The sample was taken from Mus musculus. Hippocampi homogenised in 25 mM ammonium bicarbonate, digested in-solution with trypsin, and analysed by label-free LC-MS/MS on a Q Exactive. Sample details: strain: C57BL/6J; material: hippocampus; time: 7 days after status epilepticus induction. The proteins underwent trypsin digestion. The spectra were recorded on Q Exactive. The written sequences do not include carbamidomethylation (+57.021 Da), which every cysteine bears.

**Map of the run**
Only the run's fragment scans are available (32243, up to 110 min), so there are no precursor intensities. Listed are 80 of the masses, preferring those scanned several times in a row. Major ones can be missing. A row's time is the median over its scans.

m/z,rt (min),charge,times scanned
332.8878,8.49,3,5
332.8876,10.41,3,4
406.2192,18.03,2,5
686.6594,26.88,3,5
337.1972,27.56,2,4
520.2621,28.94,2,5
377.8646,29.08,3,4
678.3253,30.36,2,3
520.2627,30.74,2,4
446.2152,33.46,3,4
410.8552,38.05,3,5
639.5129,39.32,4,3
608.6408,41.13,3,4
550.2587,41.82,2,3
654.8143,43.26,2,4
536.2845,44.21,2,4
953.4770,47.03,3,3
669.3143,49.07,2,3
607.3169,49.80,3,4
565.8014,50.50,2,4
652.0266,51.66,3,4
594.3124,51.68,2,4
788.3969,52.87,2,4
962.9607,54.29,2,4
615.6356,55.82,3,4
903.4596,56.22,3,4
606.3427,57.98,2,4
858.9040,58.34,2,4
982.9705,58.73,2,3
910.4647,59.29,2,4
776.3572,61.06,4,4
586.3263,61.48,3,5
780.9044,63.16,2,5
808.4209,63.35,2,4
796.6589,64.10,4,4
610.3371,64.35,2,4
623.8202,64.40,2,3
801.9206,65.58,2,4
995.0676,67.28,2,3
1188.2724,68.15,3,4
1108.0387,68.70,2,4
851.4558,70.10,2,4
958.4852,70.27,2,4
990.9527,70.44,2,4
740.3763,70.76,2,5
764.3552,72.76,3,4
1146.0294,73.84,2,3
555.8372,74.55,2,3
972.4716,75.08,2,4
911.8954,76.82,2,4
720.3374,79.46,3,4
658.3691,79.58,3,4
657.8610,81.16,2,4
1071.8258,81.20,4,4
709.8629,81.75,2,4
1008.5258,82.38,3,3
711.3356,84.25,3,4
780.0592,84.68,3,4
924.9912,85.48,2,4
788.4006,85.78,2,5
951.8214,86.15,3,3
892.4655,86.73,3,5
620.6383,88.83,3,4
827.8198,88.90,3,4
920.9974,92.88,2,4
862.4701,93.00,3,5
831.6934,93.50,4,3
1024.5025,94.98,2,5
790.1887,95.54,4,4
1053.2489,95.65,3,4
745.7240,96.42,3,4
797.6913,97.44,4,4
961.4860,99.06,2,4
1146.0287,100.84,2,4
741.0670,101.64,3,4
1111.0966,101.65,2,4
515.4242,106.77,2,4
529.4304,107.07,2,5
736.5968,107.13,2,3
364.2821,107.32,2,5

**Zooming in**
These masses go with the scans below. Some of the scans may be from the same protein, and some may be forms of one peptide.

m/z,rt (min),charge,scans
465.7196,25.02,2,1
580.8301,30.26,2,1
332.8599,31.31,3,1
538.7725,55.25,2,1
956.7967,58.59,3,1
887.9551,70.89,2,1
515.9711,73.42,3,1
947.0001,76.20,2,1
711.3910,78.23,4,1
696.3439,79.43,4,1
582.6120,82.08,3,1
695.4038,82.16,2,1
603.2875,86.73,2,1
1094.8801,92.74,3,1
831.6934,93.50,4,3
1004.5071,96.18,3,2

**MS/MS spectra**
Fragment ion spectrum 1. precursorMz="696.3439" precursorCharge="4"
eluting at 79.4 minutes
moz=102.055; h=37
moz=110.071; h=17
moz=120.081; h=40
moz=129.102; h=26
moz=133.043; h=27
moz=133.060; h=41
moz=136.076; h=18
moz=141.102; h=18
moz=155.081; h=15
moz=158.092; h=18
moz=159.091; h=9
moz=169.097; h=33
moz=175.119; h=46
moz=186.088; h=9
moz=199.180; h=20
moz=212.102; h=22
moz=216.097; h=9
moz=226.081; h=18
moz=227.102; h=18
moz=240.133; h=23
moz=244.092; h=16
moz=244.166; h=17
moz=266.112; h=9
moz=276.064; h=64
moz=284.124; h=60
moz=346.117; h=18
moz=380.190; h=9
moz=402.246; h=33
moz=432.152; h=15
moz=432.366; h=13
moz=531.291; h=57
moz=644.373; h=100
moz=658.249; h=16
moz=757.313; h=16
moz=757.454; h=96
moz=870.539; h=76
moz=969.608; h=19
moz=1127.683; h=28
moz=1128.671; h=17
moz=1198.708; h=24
Peak annotations: 102.06 (imm(E)); 133.04 (imm(C(cam))); 141.10 (int PA-CO); 155.08 (int GP); 158.09 (y1-NH3); 169.10 (int PA); 175.12 (y1); 186.09 (int NA); 212.10 (int NP); 216.10 (int EN-CO); 226.08 (int EN-H2O); 227.10 (int PE); 240.13 (int PAA); 244.09 (int EN); 266.11 (int GPE-H2O); 276.06 (b2); 284.12 (int GPE); 346.12 (int NAC); 402.25 (y3); 432.15 (b4); 531.29 (y4); 644.37 (y5); 658.25 (b6); 757.31 (b7); 757.45 (y6); 870.54 (y7); 969.61 (y8); 1127.68 (y10); 1198.71 (y11)
Best hit: DCVGPEVENACANPAAGTVILLENLR (confident)
Source protein: Phosphoglycerate kinase 1 (Pgk1, P09411)

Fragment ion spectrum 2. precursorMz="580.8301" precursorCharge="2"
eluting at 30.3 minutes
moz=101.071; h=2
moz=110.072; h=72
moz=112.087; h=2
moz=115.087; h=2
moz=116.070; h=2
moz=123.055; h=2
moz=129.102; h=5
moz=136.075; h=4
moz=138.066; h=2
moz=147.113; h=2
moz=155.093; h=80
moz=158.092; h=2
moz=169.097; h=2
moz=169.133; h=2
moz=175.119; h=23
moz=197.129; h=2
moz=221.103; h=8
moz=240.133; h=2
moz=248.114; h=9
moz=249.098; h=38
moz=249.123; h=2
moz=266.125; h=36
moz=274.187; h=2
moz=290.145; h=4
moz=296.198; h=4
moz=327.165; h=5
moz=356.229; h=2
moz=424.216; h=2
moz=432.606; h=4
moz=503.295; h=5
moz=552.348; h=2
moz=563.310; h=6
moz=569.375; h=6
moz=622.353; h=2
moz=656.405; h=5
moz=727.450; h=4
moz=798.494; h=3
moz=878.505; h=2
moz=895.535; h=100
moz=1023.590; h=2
Peak annotations: 101.07 (imm(Q)); 110.07 (imm(H)); 112.09 (imm(R-NH3)); 158.09 (y1-NH3); 169.10 (int PA); 169.13 (int PV-CO); 175.12 (y1); 197.13 (int PV); 240.13 (int PAA); 248.11 (b2-H2O); 249.10 (b2-NH3); 266.13 (b2); 274.19 (y2); 296.20 (int PVV); 327.17 (int PAAS); 356.23 (y3-NH3); 424.22 (int PAASP); 503.30 (y10-H2O++); 552.35 (y5-NH3); 569.38 (y5); 656.41 (y6); 727.45 (y7); 878.51 (y9-NH3); 895.54 (y9); 1023.59 (y10)
Best hit: HQPAASPVVVR (confident)
Source protein: Myelin-associated oligodendrocyte basic protein (Mobp, Q9D2P8)

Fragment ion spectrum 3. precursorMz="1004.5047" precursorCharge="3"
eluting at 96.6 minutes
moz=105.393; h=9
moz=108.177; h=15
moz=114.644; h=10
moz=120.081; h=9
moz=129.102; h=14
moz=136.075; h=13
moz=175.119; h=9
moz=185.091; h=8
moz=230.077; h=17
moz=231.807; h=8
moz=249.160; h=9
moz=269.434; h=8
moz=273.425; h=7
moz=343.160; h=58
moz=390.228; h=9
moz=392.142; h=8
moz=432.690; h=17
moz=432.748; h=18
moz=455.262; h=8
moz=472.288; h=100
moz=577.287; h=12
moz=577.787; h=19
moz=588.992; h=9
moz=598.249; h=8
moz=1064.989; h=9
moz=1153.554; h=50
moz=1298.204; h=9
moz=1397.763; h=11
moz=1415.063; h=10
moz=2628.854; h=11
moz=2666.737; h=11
Peak annotations: 120.08 (imm(F)); 175.12 (y1); 185.09 (int PS); 230.08 (b2); 343.16 (b3); 455.26 (y4-NH3); 472.29 (y4); 577.29 (y10++); 1153.55 (y10)
Best hit: NDLVSGIDEFLDQVTVLPPGEWDPSIR (possible)
Source protein: Sodium-driven chloride bicarbonate exchanger (Slc4a10, Q5DTL9), if the peptide is right

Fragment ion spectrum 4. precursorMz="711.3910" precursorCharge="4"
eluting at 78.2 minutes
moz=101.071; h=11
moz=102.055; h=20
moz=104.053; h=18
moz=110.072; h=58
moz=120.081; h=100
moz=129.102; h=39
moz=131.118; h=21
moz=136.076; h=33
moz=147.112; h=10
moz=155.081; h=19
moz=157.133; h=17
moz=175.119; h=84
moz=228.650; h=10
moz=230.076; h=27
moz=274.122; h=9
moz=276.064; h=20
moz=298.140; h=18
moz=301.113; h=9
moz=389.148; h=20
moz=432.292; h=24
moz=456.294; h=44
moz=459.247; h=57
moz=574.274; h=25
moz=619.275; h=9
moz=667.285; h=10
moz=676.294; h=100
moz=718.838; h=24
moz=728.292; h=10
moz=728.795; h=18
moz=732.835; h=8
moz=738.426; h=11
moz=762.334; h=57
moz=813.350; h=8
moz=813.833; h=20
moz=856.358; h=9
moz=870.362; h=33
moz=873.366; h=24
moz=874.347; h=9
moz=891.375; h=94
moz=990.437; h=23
Peak annotations: nothing assigned
Best hit: unidentified

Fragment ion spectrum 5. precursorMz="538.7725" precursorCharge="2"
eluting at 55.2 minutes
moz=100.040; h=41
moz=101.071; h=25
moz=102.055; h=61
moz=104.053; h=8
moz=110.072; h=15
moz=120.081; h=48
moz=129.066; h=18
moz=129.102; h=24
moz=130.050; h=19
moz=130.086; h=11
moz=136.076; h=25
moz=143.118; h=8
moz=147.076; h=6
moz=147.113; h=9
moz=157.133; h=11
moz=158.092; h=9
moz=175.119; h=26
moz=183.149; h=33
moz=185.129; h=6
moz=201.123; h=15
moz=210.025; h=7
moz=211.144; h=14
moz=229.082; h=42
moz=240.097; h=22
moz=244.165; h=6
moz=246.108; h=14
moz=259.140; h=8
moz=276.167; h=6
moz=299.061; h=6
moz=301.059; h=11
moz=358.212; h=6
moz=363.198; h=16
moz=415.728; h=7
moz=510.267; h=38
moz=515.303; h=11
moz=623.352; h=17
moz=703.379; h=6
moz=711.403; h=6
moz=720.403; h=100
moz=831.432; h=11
Peak annotations: 100.04 (b1); 101.07 (imm(Q)); 102.06 (imm(E)); 120.08 (imm(F)); 158.09 (y1-NH3); 175.12 (y1); 183.15 (int PI-CO); 211.14 (int PI); 229.08 (b2); 259.14 (y2-NH3); 276.17 (y2); 358.21 (int PIF); 363.20 (y3); 415.73 (y7-H2O++); 510.27 (y4); 623.35 (y5); 703.38 (y6-NH3); 720.40 (y6); 831.43 (y7-NH3)
Best hit: (ac)-GEQPIFSTR (confident)
Source protein: Homer protein homolog 1 (Homer1, Q9Z2Y3)

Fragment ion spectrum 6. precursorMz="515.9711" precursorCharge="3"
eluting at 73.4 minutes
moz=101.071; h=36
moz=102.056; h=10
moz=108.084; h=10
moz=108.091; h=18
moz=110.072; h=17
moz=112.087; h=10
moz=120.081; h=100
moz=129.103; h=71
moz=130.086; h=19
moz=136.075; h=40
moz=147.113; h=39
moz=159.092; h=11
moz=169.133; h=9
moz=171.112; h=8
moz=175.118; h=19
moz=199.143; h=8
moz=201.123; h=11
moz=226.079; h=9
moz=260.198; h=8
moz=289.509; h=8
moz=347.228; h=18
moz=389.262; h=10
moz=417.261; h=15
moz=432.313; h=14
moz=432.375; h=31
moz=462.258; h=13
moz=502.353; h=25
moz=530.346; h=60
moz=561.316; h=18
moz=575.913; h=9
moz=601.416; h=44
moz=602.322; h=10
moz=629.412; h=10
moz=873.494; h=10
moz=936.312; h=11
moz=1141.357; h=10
Peak annotations: 101.07 (imm(Q)); 112.09 (imm(R-NH3)); 120.08 (imm(F)); 129.10 (y1-H2O); 130.09 (y1-NH3); 147.11 (y1); 201.12 (int SL); 260.20 (y2); 347.23 (y3); 389.26 (a3); 417.26 (b3); 462.26 (y4); 502.35 (a4); 530.35 (b4); 601.42 (a5); 629.41 (b5)
Best hit: RLFLVQDLVDSLK (confident)
Source protein: Reticulon-1 (Rtn1, Q8K0T0)

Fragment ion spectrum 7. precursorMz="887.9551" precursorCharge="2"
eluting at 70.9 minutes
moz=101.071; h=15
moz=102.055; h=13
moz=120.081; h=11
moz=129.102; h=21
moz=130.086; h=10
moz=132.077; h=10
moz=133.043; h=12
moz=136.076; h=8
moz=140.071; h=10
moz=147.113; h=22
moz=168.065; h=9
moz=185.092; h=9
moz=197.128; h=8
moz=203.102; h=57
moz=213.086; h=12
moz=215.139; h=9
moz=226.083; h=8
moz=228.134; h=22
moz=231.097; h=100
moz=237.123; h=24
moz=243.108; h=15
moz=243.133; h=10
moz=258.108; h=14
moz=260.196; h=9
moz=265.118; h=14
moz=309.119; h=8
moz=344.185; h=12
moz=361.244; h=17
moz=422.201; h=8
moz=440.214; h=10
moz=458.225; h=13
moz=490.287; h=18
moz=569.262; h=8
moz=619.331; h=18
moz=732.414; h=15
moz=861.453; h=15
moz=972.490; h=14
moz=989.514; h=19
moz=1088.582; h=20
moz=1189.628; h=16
Peak annotations: 101.07 (imm(Q)); 102.06 (imm(E)); 129.10 (y1-H2O); 130.09 (y1-NH3); 147.11 (y1); 197.13 (int TL-H2O); 203.10 (a2); 213.09 (b2-H2O); 215.14 (int TL); 228.13 (int LN); 231.10 (b2); 243.11 (int NQ); 243.13 (int EL); 258.11 (int QE); 260.20 (y2); 344.19 (b3); 361.24 (y3); 440.21 (b4-H2O); 458.23 (b4); 490.29 (y4); 569.26 (b5-NH3); 619.33 (y5); 732.41 (y6); 861.45 (y7); 972.49 (y8-NH3); 989.51 (y8); 1088.58 (y9); 1189.63 (y10)
Best hit: TELNQTVQELEETLK (confident)
Source protein: Homer protein homolog 1 (Homer1, Q9Z2Y3)

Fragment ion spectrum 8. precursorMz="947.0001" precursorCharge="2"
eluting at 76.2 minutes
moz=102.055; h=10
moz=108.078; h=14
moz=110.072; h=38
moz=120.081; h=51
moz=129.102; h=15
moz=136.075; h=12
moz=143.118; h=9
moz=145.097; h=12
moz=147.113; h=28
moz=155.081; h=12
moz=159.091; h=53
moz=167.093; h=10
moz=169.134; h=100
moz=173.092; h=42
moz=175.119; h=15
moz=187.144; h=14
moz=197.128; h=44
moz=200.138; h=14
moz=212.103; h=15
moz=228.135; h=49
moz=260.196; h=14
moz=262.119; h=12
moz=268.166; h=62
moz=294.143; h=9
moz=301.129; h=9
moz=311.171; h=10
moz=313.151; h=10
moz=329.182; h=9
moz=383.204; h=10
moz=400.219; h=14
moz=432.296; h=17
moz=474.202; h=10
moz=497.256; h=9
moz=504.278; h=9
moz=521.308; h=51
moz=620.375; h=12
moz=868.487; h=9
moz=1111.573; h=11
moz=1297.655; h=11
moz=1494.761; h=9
Peak annotations: 102.06 (imm(E)); 120.08 (imm(F)); 129.10 (y1-H2O); 145.10 (a2); 147.11 (y1); 155.08 (b2-H2O); 159.09 (imm(W)); 169.13 (int PV-CO); 173.09 (b2); 197.13 (int PV); 200.14 (int LN-CO); 212.10 (int NP); 228.14 (int LN); 260.20 (y2); 262.12 (int FN); 268.17 (b3-H2O); 301.13 (int WN); 311.17 (int NPV); 329.18 (int TLN); 383.20 (int PVW); 400.22 (b4); 504.28 (y4-NH3); 521.31 (y4); 620.38 (y5); 868.49 (y7); 1111.57 (y9); 1297.66 (y10)
Best hit: ATLNPVWNETFVFNLK (confident)
Source protein: Protein kinase C gamma type (Prkcg, P63318)

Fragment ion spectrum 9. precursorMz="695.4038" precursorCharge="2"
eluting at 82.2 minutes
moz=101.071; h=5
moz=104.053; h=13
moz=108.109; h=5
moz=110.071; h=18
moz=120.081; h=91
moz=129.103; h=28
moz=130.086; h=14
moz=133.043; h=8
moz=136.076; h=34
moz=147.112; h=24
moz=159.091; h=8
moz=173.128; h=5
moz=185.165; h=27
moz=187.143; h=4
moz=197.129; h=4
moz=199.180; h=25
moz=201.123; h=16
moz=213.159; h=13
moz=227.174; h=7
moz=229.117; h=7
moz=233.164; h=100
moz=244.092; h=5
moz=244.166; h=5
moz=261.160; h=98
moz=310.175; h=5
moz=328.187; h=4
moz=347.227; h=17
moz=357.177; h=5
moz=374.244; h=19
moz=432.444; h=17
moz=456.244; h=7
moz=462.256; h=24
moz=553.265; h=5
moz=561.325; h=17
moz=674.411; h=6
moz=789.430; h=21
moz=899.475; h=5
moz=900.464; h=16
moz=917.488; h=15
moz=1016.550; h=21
Relative to scan 6, this peptide measures about 156.10 Da lighter. Recurring here: scan 6's y1, y3 and y4. Moved by the same mass: scan 6's b3 to 261.16 (b2 here), b4 to 374.24 (b3 here).
Peak annotations: 101.07 (imm(Q)); 120.08 (imm(F)); 129.10 (y1-H2O); 130.09 (y1-NH3); 147.11 (y1); 173.13 (int SL-CO); 185.17 (int LV-CO); 201.12 (int SL); 213.16 (int LV); 229.12 (int DL); 233.16 (a2); 244.09 (int QD); 261.16 (b2); 328.19 (int DLV); 347.23 (y3); 357.18 (int QDL); 374.24 (b3); 456.24 (int LVQD); 462.26 (y4); 561.33 (y5); 674.41 (y6); 789.43 (y7); 899.48 (y8-H2O); 900.46 (y8-NH3); 917.49 (y8); 1016.55 (y9)
Best hit: LFLVQDLVDSLK (confident)
Source protein: Reticulon-1 (Rtn1, Q8K0T0)

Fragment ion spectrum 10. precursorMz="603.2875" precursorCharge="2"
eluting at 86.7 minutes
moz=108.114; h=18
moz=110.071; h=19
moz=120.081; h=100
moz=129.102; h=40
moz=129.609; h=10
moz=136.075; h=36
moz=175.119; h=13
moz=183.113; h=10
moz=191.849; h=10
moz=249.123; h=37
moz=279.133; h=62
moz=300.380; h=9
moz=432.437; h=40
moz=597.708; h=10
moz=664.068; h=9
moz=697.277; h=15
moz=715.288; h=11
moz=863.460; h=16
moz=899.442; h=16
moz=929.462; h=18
Peak annotations: nothing assigned
Best hit: unidentified

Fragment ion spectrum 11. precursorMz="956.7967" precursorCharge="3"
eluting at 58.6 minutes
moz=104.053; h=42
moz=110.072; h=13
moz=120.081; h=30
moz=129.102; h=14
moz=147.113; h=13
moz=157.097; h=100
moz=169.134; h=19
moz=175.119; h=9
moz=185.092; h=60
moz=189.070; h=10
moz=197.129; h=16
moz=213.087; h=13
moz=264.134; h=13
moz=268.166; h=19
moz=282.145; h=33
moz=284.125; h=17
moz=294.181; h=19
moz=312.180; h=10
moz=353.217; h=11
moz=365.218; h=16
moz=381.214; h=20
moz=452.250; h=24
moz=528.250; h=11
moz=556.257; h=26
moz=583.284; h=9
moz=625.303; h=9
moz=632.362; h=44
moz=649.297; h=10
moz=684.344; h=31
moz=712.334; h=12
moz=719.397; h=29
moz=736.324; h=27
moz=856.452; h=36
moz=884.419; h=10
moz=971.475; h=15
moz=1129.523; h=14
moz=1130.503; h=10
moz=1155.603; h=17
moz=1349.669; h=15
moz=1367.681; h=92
Peak annotations: 104.05 (imm(M)); 110.07 (imm(H)); 129.10 (y1-H2O); 147.11 (y1); 157.10 (a2); 169.13 (int PV-CO); 185.09 (b2); 189.07 (int GM); 197.13 (int PV); 213.09 (int PD); 264.13 (b3-H2O); 268.17 (int PVA); 282.15 (b3); 284.13 (int PDA); 294.18 (int PPV); 353.22 (a4); 365.22 (int PPVA); 381.21 (b4); 452.25 (b5); 528.25 (int PVAME); 625.30 (int PPVAME); 632.36 (y6); 649.30 (int PDALDH); 684.34 (y13++); 712.33 (b7); 719.40 (y7); 856.45 (y8); 884.42 (b9); 971.48 (y9); 1129.52 (b12); 1155.60 (y11); 1349.67 (y13-H2O); 1367.68 (y13)
Best hit: SPPVAMETASTGMAAVPDALDHSPSSTLK (confident)
Source protein: Reticulon-1 (Rtn1, Q8K0T0)

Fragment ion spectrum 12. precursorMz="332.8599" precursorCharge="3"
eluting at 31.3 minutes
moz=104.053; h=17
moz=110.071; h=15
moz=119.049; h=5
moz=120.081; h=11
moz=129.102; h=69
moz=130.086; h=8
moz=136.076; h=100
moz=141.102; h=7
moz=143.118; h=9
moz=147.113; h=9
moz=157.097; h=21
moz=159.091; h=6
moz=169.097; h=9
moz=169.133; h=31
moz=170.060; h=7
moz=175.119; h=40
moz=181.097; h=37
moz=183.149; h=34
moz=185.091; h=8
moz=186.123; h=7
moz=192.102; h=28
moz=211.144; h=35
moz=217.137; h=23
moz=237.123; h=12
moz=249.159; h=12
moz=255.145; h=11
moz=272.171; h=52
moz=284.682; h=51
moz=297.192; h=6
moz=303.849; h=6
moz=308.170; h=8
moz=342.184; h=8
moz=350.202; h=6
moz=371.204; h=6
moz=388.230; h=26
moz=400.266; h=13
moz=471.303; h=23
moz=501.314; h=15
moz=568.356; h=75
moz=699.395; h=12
Peak annotations: 104.05 (imm(M)); 157.10 (a2); 175.12 (y1); 185.09 (b2); 255.15 (y2-NH3); 272.17 (y2); 284.68 (y5++); 297.19 (int PAK); 303.85 (y8+++); 342.18 (int PLM); 350.20 (y6++); 400.27 (y3); 471.30 (y4); 568.36 (y5); 699.40 (y6)
Best hit: SPLMPAKPR (confident)
Source protein: Myelin-associated oligodendrocyte basic protein (Mobp, Q9D2P8)

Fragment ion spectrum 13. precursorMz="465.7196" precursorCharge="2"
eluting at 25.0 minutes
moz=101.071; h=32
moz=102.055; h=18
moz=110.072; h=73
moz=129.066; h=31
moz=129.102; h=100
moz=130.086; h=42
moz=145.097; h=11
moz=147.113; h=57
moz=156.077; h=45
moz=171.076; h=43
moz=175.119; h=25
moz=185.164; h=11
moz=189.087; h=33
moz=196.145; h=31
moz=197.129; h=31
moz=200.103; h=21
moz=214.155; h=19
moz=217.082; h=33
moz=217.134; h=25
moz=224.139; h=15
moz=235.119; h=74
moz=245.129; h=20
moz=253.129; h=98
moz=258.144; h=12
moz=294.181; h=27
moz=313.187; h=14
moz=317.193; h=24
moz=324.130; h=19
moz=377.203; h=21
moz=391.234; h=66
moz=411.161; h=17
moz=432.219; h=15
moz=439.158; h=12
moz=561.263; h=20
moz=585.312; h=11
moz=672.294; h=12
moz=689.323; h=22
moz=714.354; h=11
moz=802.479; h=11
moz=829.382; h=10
Peak annotations: 102.06 (imm(E)); 110.07 (imm(H)); 129.10 (y1-H2O); 130.09 (y1-NH3); 147.11 (y1); 189.09 (a2); 217.08 (b2); 294.18 (y2); 324.13 (int EGH); 391.23 (y3); 439.16 (int DEGH); 585.31 (y5); 714.35 (y6); 829.38 (y7)
Best hit: TDEGHPFK (probable)
Source protein: Reticulon-1 (Rtn1, Q8K0T0)
Likely co-fragmented peptide: QLQEDAAR, 2+, precursor 465.74. Ions: 175.12 (y1); 317.19 (y3); 432.22 (y4); 561.26 (y5); 689.32 (y6)

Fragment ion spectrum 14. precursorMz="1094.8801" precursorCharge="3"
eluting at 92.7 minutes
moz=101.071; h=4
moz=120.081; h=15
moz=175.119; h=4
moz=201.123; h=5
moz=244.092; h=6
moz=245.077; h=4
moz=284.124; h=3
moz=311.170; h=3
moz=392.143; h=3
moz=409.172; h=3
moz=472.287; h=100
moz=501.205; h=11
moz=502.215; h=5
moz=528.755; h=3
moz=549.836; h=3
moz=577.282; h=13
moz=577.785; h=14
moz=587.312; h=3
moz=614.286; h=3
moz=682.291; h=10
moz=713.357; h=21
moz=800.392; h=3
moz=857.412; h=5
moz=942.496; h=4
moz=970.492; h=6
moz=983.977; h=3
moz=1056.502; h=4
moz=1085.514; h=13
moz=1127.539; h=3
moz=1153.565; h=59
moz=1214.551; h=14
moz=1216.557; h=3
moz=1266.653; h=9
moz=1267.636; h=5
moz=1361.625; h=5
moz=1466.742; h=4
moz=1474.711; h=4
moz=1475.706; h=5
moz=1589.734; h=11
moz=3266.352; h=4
Peak annotations: 101.07 (imm(Q)); 120.08 (imm(F)); 175.12 (y1); 201.12 (int VT); 244.09 (int DQ); 245.08 (int DE); 284.12 (int PGE); 392.14 (int DEF); 472.29 (y4); 501.21 (b4); 528.76 (y9++); 577.28 (y10++); 577.79 (y10++ iso1); 587.31 (y5); 614.29 (b5); 713.36 (b6); 800.39 (b7); 857.41 (b8); 942.50 (a9); 970.49 (b9); 1056.50 (y9); 1085.51 (b10); 1153.57 (y10); 1214.55 (b11); 1266.65 (y11); 1361.63 (b12); 1466.74 (y13); 1474.71 (b13); 1475.71 (b13 iso1); 1589.73 (b14)
Best hit: DRNDLVSGIDEFLDQVTVLPPGEWDPSIR (confident)
Source protein: Sodium-driven chloride bicarbonate exchanger (Slc4a10, Q5DTL9)

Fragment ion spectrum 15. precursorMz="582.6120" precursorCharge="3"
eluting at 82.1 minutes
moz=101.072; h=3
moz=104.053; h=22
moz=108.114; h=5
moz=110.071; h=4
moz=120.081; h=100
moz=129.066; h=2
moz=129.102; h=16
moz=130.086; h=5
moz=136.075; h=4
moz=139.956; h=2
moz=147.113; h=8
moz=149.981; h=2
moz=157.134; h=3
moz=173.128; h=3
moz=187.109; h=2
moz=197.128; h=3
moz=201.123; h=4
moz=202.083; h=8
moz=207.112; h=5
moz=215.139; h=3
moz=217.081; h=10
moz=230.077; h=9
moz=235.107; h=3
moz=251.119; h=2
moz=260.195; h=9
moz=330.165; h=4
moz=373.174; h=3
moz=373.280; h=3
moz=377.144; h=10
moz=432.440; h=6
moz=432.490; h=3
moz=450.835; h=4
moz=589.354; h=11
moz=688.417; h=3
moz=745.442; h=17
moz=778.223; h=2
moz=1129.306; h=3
Peak annotations: 101.07 (int GA-CO); 104.05 (imm(M)); 120.08 (imm(F)); 129.07 (int GA); 129.10 (y1-H2O); 130.09 (y1-NH3); 147.11 (y1); 187.11 (int VS); 202.08 (a2); 207.11 (int SF-CO); 217.08 (int SE); 230.08 (b2); 235.11 (int SF); 260.20 (y2); 330.17 (int SEL); 373.28 (y3); 377.14 (b3); 589.35 (y5); 688.42 (y6); 745.44 (y7)
Best hit: NDFMGAMSFGVSELLK (confident)
Source protein: Protein kinase C gamma type (Prkcg, P63318)

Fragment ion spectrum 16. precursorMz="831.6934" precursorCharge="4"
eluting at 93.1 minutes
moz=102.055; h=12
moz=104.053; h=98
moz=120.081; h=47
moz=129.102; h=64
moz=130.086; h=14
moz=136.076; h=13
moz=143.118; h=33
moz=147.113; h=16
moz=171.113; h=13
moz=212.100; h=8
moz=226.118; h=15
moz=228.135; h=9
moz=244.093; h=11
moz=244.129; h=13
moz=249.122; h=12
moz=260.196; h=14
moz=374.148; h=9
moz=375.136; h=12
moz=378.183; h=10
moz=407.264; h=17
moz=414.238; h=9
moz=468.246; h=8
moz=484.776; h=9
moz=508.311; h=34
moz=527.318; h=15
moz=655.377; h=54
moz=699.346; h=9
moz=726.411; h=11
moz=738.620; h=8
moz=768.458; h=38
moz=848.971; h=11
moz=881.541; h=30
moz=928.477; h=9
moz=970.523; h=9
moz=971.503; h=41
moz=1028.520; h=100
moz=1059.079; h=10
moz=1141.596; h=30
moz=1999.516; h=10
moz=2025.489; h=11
Peak annotations: 102.06 (imm(E)); 104.05 (imm(M)); 120.08 (imm(F)); 129.10 (y1-H2O); 130.09 (y1-NH3); 143.12 (a2); 147.11 (y1); 171.11 (b2); 228.14 (int IN); 244.09 (int NE); 244.13 (int DK); 249.12 (int FT); 260.20 (y2); 407.26 (y3); 414.24 (b4); 508.31 (y4); 527.32 (b5); 655.38 (b6); 726.41 (y6); 768.46 (b7); 881.54 (b8); 928.48 (y17++); 971.50 (y9); 1028.52 (y10); 1141.60 (y11)
Best hit: VADKIQLINNMLDKVNEMIIGGGMAFTFLK (confident)
Source protein: Phosphoglycerate kinase 1 (Pgk1, P09411)

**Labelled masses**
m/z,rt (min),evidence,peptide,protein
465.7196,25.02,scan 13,TDEGHPFK,Rtn1
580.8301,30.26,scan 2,HQPAASPVVVR,Mobp
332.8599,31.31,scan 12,SPLMPAKPR,Mobp
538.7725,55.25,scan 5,(ac)-GEQPIFSTR,Homer1
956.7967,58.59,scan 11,SPPVAMETASTGMAAVPDALDHSPSSTLK,Rtn1
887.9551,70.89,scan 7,TELNQTVQELEETLK,Homer1
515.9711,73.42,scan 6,RLFLVQDLVDSLK,Rtn1
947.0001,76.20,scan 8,ATLNPVWNETFVFNLK,Prkcg
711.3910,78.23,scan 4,unassigned,-
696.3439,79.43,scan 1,DCVGPEVENACANPAAGTVILLENLR,Pgk1
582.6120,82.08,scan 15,NDFMGAMSFGVSELLK,Prkcg
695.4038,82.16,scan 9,LFLVQDLVDSLK,Rtn1
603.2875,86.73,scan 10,unassigned,-
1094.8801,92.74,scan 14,DRNDLVSGIDEFLDQVTVLPPGEWDPSIR,Slc4a10
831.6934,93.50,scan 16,VADKIQLINNMLDKVNEMIIGGGMAFTFLK,Pgk1
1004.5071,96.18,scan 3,NDLVSGIDEFLDQVTVLPPGEWDPSIR (uncertain),"Slc4a10, if the peptide is right"

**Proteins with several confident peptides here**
- Scans 1 and 16: 2 peptides of Phosphoglycerate kinase 1 (Pgk1, P09411). These scans cover residues 98-123 and 217-246 of its 417 residues.
- Scans 2 and 12: 2 peptides of Myelin-associated oligodendrocyte basic protein (Mobp, Q9D2P8). These scans cover residues 80-90 and 98-106 of its 170 residues.
- Scans 5 and 7: 2 peptides of Homer protein homolog 1 (Homer1, Q9Z2Y3). These scans cover residues 2-10 and 259-273 of its 366 residues.
- Scans 6, 9, 11 and 13: 4 peptides of Reticulon-1 (Rtn1, Q8K0T0). These scans cover residues 70-98, 655-662 and 696-708 of its 780 residues.
- Scans 8 and 15: 2 peptides of Protein kinase C gamma type (Prkcg, P63318). These scans cover residues 217-232 and 253-268 of its 697 residues.